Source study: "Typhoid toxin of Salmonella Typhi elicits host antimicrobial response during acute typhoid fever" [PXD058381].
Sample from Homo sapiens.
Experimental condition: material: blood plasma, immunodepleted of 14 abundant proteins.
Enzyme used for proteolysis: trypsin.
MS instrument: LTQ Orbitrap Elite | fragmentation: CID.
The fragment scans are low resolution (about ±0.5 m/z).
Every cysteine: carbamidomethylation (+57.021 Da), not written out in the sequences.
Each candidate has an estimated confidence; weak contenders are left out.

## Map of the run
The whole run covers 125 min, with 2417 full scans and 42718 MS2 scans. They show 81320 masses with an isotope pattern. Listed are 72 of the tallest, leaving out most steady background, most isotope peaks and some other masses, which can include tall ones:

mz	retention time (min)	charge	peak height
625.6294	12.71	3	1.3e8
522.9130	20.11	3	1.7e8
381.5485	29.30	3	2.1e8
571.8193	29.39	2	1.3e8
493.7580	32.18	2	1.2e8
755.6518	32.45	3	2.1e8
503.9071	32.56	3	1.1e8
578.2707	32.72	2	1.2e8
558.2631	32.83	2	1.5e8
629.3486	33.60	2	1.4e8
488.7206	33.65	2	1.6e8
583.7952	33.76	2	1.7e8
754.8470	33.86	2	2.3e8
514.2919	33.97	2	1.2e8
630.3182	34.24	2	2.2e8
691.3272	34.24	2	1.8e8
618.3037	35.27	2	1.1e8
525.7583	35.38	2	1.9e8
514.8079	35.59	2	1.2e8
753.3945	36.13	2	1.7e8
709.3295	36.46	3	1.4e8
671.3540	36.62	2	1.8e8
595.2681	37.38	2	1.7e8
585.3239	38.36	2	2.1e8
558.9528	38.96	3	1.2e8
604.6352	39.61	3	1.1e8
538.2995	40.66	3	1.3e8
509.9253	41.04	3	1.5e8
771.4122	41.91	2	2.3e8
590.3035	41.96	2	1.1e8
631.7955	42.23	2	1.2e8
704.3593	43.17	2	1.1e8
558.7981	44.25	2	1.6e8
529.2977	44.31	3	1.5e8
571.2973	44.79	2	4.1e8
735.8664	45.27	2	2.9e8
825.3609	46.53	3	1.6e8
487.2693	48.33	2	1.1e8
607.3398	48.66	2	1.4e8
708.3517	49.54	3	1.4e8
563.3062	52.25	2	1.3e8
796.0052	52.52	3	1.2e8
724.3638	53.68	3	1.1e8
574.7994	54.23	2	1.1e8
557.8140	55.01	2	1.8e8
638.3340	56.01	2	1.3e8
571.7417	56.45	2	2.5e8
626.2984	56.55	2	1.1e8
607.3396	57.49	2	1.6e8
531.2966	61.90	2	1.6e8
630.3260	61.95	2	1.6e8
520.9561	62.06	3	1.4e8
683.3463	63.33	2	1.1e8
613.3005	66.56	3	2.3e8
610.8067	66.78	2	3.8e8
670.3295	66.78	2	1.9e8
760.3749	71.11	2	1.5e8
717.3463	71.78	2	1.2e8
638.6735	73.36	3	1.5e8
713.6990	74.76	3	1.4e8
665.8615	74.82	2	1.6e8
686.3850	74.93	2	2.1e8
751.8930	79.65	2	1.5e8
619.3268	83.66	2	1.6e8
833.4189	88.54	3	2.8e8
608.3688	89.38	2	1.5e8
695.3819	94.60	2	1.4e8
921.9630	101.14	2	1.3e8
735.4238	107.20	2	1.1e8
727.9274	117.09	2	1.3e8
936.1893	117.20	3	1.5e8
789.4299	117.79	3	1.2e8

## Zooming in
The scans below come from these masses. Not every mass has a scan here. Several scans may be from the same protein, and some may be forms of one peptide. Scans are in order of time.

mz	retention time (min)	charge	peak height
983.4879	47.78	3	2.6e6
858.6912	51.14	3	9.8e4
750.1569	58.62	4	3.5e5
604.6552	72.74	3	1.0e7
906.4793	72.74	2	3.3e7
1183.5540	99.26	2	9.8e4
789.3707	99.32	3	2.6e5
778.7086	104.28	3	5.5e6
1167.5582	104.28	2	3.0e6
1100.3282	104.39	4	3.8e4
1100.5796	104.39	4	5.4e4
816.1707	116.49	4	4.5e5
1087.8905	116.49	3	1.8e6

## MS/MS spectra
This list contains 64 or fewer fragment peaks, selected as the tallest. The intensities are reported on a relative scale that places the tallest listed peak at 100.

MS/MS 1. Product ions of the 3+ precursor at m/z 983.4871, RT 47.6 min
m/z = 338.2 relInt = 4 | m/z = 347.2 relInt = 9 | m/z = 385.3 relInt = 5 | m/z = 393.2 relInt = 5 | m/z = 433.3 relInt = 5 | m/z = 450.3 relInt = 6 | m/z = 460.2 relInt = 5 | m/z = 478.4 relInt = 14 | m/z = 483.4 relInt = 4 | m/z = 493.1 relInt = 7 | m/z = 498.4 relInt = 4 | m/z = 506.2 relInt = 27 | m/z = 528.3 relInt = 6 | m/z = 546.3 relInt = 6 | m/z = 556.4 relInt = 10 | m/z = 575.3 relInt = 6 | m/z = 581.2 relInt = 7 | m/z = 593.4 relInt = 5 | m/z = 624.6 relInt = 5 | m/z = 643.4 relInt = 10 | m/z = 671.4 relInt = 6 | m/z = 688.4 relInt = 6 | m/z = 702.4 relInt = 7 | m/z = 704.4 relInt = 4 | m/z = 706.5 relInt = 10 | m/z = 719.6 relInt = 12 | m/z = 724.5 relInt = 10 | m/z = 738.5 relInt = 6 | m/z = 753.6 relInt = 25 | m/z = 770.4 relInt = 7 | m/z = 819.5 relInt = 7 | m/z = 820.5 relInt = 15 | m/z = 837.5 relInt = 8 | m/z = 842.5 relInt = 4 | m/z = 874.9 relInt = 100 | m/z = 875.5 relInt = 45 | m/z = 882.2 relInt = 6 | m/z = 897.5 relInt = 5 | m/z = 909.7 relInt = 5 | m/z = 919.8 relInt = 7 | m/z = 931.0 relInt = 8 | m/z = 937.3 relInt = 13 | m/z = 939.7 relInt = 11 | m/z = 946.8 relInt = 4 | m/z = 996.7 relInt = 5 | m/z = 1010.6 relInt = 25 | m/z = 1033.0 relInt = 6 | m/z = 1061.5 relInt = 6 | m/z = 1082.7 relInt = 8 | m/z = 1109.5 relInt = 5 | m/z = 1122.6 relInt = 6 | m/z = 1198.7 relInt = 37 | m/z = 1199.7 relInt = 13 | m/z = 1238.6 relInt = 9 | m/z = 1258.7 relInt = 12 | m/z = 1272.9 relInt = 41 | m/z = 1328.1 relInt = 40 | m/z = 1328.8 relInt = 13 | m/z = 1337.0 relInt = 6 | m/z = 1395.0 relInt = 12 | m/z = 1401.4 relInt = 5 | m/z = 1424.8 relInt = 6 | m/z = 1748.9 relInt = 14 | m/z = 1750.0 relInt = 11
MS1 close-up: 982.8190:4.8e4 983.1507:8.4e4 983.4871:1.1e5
Peak labels: 724.5: y5, 909.7: y7, 1010.6: y8, 506.2: y8^2, 1109.5: y9, 1238.6: y10, 1395.0: y12, 1748.9: y15, 874.9: y15^2, 1328.1: y24^2, 338.2: b6^2, 706.5: y5-H2O, 1750.0: y15 isotope
First choice: HRQGPVN[-17.0265]LLSDPEQGVEVTGQYEREK (confidence 55%); or HRQ[-17.0265]GPVNLLSDPEQGVEVTGQYEREK (confidence 15%); or other (confidence 30%)
Source protein: Inter-alpha-trypsin inhibitor heavy chain H4 (ITIH4, Q14624), if the peptide is right

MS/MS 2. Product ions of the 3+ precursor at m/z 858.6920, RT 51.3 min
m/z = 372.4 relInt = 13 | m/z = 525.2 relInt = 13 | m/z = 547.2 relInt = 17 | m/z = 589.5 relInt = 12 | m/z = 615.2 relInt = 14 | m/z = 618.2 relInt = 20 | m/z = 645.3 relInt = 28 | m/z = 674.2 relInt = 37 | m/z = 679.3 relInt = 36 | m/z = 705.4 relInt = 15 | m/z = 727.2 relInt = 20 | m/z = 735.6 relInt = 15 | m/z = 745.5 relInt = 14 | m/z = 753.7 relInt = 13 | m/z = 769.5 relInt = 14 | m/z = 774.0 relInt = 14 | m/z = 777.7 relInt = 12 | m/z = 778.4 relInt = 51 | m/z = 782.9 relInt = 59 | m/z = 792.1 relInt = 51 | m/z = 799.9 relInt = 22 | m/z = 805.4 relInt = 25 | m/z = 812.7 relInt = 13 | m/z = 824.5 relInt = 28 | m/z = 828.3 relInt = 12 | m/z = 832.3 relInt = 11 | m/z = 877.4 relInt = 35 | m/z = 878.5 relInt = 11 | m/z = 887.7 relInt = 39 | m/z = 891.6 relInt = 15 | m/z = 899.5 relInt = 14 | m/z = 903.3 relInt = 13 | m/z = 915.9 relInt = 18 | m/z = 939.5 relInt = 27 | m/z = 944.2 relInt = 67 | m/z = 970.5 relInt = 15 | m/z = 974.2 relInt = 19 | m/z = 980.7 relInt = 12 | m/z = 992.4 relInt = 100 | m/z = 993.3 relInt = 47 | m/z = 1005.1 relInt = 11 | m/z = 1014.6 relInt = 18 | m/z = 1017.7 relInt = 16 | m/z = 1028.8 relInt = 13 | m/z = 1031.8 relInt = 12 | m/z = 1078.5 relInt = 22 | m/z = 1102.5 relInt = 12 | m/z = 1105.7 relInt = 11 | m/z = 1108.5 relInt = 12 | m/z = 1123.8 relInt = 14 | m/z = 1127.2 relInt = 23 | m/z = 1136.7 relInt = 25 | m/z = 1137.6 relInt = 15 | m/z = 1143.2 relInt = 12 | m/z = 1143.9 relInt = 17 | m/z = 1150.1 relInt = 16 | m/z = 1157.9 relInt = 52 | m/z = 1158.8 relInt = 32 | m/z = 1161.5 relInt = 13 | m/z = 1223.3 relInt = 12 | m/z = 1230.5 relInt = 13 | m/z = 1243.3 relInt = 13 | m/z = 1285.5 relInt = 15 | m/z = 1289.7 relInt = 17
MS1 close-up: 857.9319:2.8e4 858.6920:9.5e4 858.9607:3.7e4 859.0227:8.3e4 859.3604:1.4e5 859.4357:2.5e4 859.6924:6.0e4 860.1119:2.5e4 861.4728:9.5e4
Peak labels: 547.2: y4, 618.2: y5, 778.4: y6, 877.4: y7, 992.4: y8, 1105.7: y9, 1289.7: y11, 645.3: y11^2, 674.2: y12^2, 753.7: y13^2, 1157.9: y19^2, 679.3: b5, 1285.5: b10, 735.6: b12^2, 792.1: b13^2, 1014.6: b17^2, 782.9: b13-H2O^2, 939.5: b7 or y16-H2O^2, 878.5: y7 isotope, 993.3: y8 isotope
First choice: CVCKMPYECGPSLDVCAQDER (confidence 99%)
Source protein: Complement component C7 (C7, P10643)

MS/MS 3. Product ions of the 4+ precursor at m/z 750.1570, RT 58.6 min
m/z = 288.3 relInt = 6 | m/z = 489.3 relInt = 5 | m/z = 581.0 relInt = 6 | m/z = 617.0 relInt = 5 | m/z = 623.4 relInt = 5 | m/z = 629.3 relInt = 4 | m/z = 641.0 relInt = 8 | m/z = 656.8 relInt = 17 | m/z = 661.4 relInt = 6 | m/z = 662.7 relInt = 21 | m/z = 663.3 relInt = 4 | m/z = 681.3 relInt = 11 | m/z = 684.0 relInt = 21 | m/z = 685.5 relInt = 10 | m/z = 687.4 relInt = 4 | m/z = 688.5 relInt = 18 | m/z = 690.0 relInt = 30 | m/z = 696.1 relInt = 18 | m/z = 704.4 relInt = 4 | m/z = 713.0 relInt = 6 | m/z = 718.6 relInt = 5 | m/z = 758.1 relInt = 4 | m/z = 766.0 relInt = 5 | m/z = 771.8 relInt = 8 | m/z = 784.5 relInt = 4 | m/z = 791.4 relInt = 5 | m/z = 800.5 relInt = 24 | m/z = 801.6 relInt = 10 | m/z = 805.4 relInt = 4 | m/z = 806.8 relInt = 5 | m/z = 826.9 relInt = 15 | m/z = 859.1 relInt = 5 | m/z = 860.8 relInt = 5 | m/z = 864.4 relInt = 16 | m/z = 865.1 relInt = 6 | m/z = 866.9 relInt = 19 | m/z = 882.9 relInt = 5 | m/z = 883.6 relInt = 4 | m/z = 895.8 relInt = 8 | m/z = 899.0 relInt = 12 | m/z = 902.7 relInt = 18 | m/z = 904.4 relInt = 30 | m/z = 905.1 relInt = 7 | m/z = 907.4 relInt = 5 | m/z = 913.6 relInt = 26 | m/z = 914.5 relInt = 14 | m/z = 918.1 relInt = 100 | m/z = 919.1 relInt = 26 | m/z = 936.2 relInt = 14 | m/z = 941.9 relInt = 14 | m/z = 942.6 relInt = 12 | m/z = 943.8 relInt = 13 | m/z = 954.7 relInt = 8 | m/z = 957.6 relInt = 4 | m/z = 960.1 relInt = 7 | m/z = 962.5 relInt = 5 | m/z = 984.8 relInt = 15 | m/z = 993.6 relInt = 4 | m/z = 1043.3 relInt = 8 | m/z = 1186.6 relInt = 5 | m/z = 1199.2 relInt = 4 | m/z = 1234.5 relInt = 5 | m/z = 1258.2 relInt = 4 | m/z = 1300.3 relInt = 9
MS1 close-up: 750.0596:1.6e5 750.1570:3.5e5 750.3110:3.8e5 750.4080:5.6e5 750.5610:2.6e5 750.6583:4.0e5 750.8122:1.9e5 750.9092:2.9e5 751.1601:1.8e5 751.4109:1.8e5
Peak labels: 288.3: y2, 685.5: y6, 800.5: y7, 913.6: y8, 1186.6: b10, 993.6: b17^2, 1043.3: b18^2, 771.8: b20^3, 904.4: b24^3, 941.9: b25^3, 784.5: b7-H2O, 984.8: b17-H2O^2, 801.6: y7 isotope, 914.5: y8 isotope
First choice: FKPTLSQQQKSPEQQETVLDGNLIIR (confidence 90%)
Source protein: Inter-alpha-trypsin inhibitor heavy chain H4 (ITIH4, Q14624)

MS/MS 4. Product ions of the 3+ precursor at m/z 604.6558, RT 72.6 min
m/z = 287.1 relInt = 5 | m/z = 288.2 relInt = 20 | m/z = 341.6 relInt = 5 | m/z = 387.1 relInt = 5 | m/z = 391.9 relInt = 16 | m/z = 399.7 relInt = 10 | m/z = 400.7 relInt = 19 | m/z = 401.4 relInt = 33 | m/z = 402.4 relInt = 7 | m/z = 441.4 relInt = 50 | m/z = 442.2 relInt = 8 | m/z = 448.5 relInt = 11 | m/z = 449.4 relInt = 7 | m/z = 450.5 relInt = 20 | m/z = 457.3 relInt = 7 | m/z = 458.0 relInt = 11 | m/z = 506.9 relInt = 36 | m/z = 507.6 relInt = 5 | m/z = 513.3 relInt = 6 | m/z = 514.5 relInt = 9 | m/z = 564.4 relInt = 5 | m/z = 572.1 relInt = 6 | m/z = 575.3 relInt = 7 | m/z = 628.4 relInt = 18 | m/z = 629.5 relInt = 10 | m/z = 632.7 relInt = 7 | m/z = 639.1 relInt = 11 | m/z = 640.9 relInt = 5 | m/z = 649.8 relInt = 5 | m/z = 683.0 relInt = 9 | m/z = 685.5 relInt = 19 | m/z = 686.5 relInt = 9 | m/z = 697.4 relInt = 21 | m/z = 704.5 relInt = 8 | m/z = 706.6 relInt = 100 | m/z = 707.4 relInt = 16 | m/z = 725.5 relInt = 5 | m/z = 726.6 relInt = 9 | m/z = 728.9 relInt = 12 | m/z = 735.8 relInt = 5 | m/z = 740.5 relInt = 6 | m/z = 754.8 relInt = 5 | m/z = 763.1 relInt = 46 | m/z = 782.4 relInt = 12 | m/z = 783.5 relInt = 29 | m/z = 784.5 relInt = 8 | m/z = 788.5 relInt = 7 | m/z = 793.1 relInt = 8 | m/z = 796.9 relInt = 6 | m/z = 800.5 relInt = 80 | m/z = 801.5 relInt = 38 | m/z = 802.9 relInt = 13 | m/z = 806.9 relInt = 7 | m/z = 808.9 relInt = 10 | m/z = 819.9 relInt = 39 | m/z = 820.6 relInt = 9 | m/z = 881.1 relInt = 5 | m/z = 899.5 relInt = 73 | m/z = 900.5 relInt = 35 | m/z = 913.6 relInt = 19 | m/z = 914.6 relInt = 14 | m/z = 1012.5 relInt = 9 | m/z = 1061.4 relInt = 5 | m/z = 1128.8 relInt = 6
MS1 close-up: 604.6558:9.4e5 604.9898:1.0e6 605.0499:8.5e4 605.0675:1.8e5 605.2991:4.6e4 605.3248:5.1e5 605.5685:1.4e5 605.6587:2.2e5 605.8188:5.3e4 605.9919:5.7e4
Against scan 3, this peptide measures about 1185.65 Da lighter. The peaks in common include that scan's y2, y6 and y8. Moved by the same mass, divided by the ion's charge: that scan's b18^2 to 450.5 (b8^2 here).
Peak labels: 288.2: y2, 401.4: y3, 514.5: y4, 628.4: y5, 685.5: y6, 913.6: y8, 457.3: y8^2, 899.5: b8, 450.5: b8^2, 564.4: b10^2, 649.8: b12^2, 706.6: b13^2, 763.1: b14^2, 819.9: b15^2, 448.5: y8-H2O^2, 782.4: b7-H2O, 441.4: b8-H2O^2, 640.9: b12-H2O^2, 697.4: b13-H2O^2, 506.9: y9^2 or b9^2, 783.5: y7-NH3 or b7-NH3, 800.5: y7 or b7, 1012.5: b9 or y9, 402.4: y3 isotope, 686.5: y6 isotope, 900.5: b8 isotope
First choice: SPEQQETVLDGNLIIR (confidence 99%)
Source protein: Inter-alpha-trypsin inhibitor heavy chain H4 (ITIH4, Q14624)

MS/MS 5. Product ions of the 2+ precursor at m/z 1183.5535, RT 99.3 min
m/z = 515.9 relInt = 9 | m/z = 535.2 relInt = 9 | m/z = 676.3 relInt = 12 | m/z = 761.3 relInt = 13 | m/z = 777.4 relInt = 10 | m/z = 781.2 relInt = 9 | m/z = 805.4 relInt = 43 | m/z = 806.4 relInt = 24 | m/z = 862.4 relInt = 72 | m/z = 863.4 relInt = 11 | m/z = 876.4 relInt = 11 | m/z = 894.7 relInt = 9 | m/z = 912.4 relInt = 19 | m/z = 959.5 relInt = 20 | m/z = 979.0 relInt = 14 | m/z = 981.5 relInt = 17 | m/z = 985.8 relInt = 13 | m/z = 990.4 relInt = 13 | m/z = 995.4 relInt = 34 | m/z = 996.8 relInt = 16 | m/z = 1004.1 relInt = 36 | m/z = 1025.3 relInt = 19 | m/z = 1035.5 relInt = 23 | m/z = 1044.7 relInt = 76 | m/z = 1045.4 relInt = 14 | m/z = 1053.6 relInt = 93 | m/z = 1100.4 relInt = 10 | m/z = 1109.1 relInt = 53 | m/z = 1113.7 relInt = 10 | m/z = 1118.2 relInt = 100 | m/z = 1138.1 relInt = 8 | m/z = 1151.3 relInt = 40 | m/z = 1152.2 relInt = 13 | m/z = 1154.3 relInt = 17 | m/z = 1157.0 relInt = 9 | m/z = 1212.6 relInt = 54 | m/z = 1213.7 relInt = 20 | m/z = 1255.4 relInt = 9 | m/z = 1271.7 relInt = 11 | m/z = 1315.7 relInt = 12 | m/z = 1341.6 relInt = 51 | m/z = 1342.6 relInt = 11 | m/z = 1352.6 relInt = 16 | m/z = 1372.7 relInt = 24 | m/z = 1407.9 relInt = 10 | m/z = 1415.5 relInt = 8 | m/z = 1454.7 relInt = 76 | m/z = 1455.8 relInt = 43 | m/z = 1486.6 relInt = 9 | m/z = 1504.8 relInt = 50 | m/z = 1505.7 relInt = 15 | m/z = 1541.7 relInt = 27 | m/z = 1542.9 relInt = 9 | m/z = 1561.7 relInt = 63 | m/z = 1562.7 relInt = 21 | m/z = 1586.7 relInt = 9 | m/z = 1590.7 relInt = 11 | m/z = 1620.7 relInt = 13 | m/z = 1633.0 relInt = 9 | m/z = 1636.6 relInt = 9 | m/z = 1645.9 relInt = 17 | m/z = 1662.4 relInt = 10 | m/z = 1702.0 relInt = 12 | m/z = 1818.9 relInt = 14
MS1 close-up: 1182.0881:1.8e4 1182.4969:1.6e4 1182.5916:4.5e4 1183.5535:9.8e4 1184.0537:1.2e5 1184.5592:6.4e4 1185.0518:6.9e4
Peak labels: 912.4: y7, 1025.3: y8, 1504.8: y13, 1561.7: y14, 1818.9: y16, 676.3: b5, 805.4: b6, 862.4: b7, 959.5: b8, 1113.7: b10, 1212.6: b11, 1341.6: b12, 1454.7: b13, 1541.7: b14, 1004.1: b17^2, 1053.6: b18^2, 1118.2: b19^2, 1486.6: y13-H2O, 777.4: a6, 806.4: b6 isotope, 863.4: b7 isotope, 1213.7: b11 isotope, 1342.6: b12 isotope, 1455.8: b13 isotope, 1505.7: y13 isotope, 1542.9: b14 isotope, 1562.7: y14 isotope
First choice: RLDYQEGPPGVEISCW[+31.9898]SVEL (confidence 85%); or other (confidence 15%)
Source protein: Inter-alpha-trypsin inhibitor heavy chain H4 (ITIH4, Q14624)

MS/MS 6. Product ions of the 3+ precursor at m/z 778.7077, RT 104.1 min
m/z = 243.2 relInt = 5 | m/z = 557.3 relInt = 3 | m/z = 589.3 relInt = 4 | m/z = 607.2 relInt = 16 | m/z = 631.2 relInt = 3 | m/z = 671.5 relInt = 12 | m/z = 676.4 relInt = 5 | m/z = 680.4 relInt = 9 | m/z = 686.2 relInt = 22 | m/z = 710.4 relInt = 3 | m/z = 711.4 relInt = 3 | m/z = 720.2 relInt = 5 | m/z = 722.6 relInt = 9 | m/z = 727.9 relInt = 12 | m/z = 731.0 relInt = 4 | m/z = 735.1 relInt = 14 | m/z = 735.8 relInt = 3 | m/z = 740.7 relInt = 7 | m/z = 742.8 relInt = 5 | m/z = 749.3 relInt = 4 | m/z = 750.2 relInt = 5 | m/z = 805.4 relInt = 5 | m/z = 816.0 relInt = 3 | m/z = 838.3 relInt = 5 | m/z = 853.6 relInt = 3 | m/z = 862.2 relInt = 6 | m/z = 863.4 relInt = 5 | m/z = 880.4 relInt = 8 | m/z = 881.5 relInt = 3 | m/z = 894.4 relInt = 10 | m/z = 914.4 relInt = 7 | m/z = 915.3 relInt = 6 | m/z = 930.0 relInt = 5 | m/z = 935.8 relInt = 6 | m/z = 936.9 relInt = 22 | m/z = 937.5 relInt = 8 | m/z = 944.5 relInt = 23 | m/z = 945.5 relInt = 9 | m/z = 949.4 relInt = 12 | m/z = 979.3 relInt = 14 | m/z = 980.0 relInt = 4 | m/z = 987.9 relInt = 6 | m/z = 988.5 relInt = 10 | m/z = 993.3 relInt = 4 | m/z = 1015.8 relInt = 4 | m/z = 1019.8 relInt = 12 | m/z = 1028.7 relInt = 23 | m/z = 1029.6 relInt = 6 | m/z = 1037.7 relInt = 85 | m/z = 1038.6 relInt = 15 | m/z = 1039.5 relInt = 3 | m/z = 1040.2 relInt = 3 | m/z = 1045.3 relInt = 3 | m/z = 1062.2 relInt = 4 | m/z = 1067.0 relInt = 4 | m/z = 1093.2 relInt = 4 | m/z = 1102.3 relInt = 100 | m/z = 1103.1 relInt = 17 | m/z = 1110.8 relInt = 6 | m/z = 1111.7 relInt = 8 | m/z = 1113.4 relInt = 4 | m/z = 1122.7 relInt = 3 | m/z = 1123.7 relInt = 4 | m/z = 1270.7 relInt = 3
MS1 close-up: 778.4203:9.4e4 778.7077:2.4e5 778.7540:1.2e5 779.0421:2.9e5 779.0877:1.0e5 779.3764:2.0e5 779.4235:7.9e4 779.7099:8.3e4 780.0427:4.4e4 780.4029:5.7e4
Relative to scan 5, the neutral mass is about 31.99 Da lighter. The peaks in common include scan 5's b5, b6 and b10. Moved by the same mass, divided by the ion's charge: that scan's b17^2 to 987.9, b18^2 to 1037.7, b19^2 to 1102.3, y7 to 880.4, y8 to 993.3.
Peak labels: 880.4: y7, 993.3: y8, 676.4: b5, 805.4: b6, 1113.4: b10, 557.3: b10^2, 607.2: b11^2, 671.5: b12^2, 727.9: b13^2, 944.5: b16^2, 987.9: b17^2, 1037.7: b18^2, 1102.3: b19^2, 243.2: y2-H2O, 1028.7: b18-H2O^2, 979.3: b17-H2O^2 or b17-NH3^2, 881.5: y7 isotope
First choice: RLDYQEGPPGVEISCWSVEL (confidence 99%)
Source protein: Inter-alpha-trypsin inhibitor heavy chain H4 (ITIH4, Q14624)

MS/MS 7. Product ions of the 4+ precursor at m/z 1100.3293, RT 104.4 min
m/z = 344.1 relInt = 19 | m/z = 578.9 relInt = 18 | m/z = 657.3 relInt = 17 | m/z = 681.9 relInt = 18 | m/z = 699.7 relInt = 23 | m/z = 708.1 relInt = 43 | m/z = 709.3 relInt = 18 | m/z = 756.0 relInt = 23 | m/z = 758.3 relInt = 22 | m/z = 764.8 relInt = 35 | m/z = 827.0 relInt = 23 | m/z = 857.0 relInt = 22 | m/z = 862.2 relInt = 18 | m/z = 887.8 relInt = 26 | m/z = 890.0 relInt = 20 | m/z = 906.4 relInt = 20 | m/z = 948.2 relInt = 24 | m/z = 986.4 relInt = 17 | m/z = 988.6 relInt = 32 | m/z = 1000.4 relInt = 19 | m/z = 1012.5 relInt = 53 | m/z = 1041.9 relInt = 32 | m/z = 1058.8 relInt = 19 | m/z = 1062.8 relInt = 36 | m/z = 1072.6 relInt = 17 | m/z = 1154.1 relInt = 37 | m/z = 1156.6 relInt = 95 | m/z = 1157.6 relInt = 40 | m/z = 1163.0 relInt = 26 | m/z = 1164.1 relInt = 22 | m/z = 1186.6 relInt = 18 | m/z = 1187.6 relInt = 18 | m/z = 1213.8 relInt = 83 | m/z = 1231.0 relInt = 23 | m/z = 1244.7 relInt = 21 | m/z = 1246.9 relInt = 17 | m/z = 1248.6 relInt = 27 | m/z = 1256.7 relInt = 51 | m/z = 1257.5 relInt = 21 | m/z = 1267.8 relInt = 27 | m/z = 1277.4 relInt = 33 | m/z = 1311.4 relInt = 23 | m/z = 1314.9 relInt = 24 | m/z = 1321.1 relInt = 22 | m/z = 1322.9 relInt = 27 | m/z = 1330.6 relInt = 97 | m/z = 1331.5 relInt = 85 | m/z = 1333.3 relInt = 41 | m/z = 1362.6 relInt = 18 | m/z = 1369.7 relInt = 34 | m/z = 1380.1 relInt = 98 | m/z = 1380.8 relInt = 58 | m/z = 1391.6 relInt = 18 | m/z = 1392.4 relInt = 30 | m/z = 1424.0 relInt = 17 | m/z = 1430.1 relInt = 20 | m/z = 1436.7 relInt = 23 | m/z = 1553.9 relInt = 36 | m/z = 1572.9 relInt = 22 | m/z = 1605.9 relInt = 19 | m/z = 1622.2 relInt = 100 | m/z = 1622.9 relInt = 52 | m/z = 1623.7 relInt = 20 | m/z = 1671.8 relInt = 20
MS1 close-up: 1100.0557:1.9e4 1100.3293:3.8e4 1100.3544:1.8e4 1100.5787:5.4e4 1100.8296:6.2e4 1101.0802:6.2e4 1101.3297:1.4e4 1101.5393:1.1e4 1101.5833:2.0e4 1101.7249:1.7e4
Peak labels: 988.6: y9, 1156.6: y11, 578.9: y11^2, 948.2: y17^2, 1062.8: y19^2, 1163.0: y21^2, 1256.7: y23^2, 1330.6: y24^2, 1380.1: y25^2, 1436.7: y26^2, 1277.4: y34^3, 1314.9: y35^3, 1391.6: y37^3, 657.3: b6, 708.1: b12^2, 764.8: b13^2, 1424.0: b24^2, 1622.2: b28^2, 1622.9: b14-H2O or y29^2, 1157.6: y11 isotope
First choice: ILDDLSPRDQFNLIVFSTEATQWRPSLVPASAENVNKAR (confidence 90%)
Source protein: Inter-alpha-trypsin inhibitor heavy chain H4 (ITIH4, Q14624)

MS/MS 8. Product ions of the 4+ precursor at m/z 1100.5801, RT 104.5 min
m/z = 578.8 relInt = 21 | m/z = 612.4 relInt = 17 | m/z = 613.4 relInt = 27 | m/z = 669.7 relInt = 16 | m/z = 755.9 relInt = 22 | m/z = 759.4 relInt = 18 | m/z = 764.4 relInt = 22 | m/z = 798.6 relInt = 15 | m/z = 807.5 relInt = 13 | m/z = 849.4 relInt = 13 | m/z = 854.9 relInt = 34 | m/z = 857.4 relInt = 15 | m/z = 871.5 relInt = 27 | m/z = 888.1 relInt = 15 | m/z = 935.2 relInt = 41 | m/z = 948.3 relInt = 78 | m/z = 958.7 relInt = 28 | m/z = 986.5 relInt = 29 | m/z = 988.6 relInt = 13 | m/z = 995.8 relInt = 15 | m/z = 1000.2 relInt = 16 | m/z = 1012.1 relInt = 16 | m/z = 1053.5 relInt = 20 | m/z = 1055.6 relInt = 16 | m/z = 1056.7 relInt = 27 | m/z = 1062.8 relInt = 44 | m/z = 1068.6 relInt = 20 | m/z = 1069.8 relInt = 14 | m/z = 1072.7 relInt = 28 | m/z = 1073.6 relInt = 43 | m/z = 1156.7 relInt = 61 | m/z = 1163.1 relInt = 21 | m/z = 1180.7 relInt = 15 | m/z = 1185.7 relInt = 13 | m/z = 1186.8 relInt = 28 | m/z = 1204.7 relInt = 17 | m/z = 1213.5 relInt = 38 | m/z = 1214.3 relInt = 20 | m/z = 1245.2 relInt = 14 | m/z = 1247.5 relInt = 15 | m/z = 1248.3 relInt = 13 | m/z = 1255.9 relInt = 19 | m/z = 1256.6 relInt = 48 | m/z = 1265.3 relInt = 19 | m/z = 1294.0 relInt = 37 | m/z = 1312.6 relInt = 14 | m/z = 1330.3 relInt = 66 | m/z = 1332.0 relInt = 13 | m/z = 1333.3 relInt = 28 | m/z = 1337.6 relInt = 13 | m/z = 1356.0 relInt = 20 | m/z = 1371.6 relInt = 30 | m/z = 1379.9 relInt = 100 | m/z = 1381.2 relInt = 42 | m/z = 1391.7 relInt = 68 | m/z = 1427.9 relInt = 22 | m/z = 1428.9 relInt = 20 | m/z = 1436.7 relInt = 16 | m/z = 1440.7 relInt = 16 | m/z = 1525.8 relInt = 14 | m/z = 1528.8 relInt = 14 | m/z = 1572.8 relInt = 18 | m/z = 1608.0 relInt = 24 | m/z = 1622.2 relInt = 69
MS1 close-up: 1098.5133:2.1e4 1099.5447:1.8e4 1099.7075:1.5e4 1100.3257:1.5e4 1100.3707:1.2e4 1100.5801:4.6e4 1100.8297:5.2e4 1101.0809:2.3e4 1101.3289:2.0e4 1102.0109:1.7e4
Peak labels: 988.6: y9, 1156.7: y11, 578.8: y11^2, 854.9: y16^2, 948.3: y17^2, 1012.1: y18^2, 1062.8: y19^2, 1163.1: y21^2, 1213.5: y22^2, 1256.6: y23^2, 1330.3: y24^2, 1379.9: y25^2, 1436.7: y26^2, 995.8: y27^3, 1391.7: y37^3, 764.4: b13^2, 1572.8: b27^2, 1622.2: b28^2
First choice: ILDDLSPRDQFNLIVFSTEATQWRPSLVPASAENVNKAR at M+1 (confidence 85%); or other (confidence 15%)
Source protein: Inter-alpha-trypsin inhibitor heavy chain H4 (ITIH4, Q14624)

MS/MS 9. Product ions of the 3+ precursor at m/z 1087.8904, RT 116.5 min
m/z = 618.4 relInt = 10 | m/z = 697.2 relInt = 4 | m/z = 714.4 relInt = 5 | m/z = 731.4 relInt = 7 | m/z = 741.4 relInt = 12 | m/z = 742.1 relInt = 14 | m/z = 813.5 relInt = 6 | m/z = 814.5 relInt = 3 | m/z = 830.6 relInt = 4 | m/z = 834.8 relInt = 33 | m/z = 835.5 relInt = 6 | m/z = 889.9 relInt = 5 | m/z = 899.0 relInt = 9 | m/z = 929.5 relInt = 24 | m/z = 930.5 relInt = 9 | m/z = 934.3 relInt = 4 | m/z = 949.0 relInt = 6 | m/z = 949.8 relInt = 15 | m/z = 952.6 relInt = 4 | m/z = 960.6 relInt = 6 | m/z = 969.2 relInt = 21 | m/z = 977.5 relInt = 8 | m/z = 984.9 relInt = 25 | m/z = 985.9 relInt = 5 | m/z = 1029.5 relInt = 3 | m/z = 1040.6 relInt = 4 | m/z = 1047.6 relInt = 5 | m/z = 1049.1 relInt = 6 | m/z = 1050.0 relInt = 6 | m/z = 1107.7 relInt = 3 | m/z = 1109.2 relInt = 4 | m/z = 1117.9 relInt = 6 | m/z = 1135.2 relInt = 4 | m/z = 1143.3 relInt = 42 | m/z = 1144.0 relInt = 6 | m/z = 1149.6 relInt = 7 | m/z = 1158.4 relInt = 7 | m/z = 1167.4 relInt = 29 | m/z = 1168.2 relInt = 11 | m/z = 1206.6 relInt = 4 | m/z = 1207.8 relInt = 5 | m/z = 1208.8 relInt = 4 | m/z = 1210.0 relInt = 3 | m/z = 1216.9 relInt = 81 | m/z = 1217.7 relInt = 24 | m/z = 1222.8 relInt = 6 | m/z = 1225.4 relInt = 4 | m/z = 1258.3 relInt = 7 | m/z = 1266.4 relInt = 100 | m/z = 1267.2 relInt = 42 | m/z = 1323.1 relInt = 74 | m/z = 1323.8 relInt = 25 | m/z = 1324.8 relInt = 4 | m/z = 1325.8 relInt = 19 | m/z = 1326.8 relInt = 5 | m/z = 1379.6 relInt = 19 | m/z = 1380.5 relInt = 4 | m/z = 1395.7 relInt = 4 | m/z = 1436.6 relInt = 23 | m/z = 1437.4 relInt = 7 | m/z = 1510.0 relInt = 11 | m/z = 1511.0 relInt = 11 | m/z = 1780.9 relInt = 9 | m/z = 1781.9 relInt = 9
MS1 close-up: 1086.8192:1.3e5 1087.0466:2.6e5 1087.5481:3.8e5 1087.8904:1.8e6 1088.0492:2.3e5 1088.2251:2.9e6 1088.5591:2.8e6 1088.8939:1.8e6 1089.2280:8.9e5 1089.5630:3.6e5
Peak labels: 929.5: y9, 1325.8: y13, 741.4: y14^2, 834.8: y15^2, 949.0: y17^2, 984.9: y18^2, 1049.1: y19^2, 1143.3: y21^2, 1216.9: y22^2, 1266.4: y23^2, 1323.1: y24^2, 1379.6: y25^2, 1436.6: y26^2, 1510.0: y27^2, 618.4: b5, 731.4: b6, 830.6: b7, 977.5: b8, 1780.9: b15, 969.2: b16^2, 1117.9: b19^2, 1167.4: b20^2, 714.4: b6-NH3, 813.5: b7-NH3, 1047.6: b9-NH3, 930.5: y9 isotope, 1326.8: y13 isotope, 1781.9: b15 isotope
First choice: DQFNLIVFSTEATQWRPSLVPASAENVNK (confidence 99%)
Source protein: Inter-alpha-trypsin inhibitor heavy chain H4 (ITIH4, Q14624)

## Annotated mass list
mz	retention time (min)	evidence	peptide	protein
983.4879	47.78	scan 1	HRQGPVN[-17.0265]LLSDPEQGVEVTGQYEREK (uncertain)	ITIH4, if the peptide is right
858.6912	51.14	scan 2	CVCKMPYECGPSLDVCAQDER	C7
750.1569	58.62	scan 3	FKPTLSQQQKSPEQQETVLDGNLIIR	ITIH4
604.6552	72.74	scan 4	SPEQQETVLDGNLIIR	ITIH4
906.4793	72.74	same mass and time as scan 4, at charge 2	SPEQQETVLDGNLIIR	ITIH4
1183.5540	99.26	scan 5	RLDYQEGPPGVEISCW[+31.9898]SVEL	ITIH4
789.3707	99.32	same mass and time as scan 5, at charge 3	RLDYQEGPPGVEISCW[+31.9898]SVEL	ITIH4
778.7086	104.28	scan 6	RLDYQEGPPGVEISCWSVEL	ITIH4
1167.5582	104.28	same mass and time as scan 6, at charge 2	RLDYQEGPPGVEISCWSVEL	ITIH4
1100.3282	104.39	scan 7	ILDDLSPRDQFNLIVFSTEATQWRPSLVPASAENVNKAR	ITIH4
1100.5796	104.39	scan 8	ILDDLSPRDQFNLIVFSTEATQWRPSLVPASAENVNKAR at M+1	ITIH4
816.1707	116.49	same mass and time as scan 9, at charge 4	DQFNLIVFSTEATQWRPSLVPASAENVNK	ITIH4
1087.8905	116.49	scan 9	DQFNLIVFSTEATQWRPSLVPASAENVNK	ITIH4

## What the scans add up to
- Scans 3, 4, 5, 6, 7, 8 and 9: 5 peptides of Inter-alpha-trypsin inhibitor heavy chain H4 (ITIH4, Q14624). These scans cover residues 215-240, 300-338 and 911-930 of its 930 residues. Scan 1 may belong here too.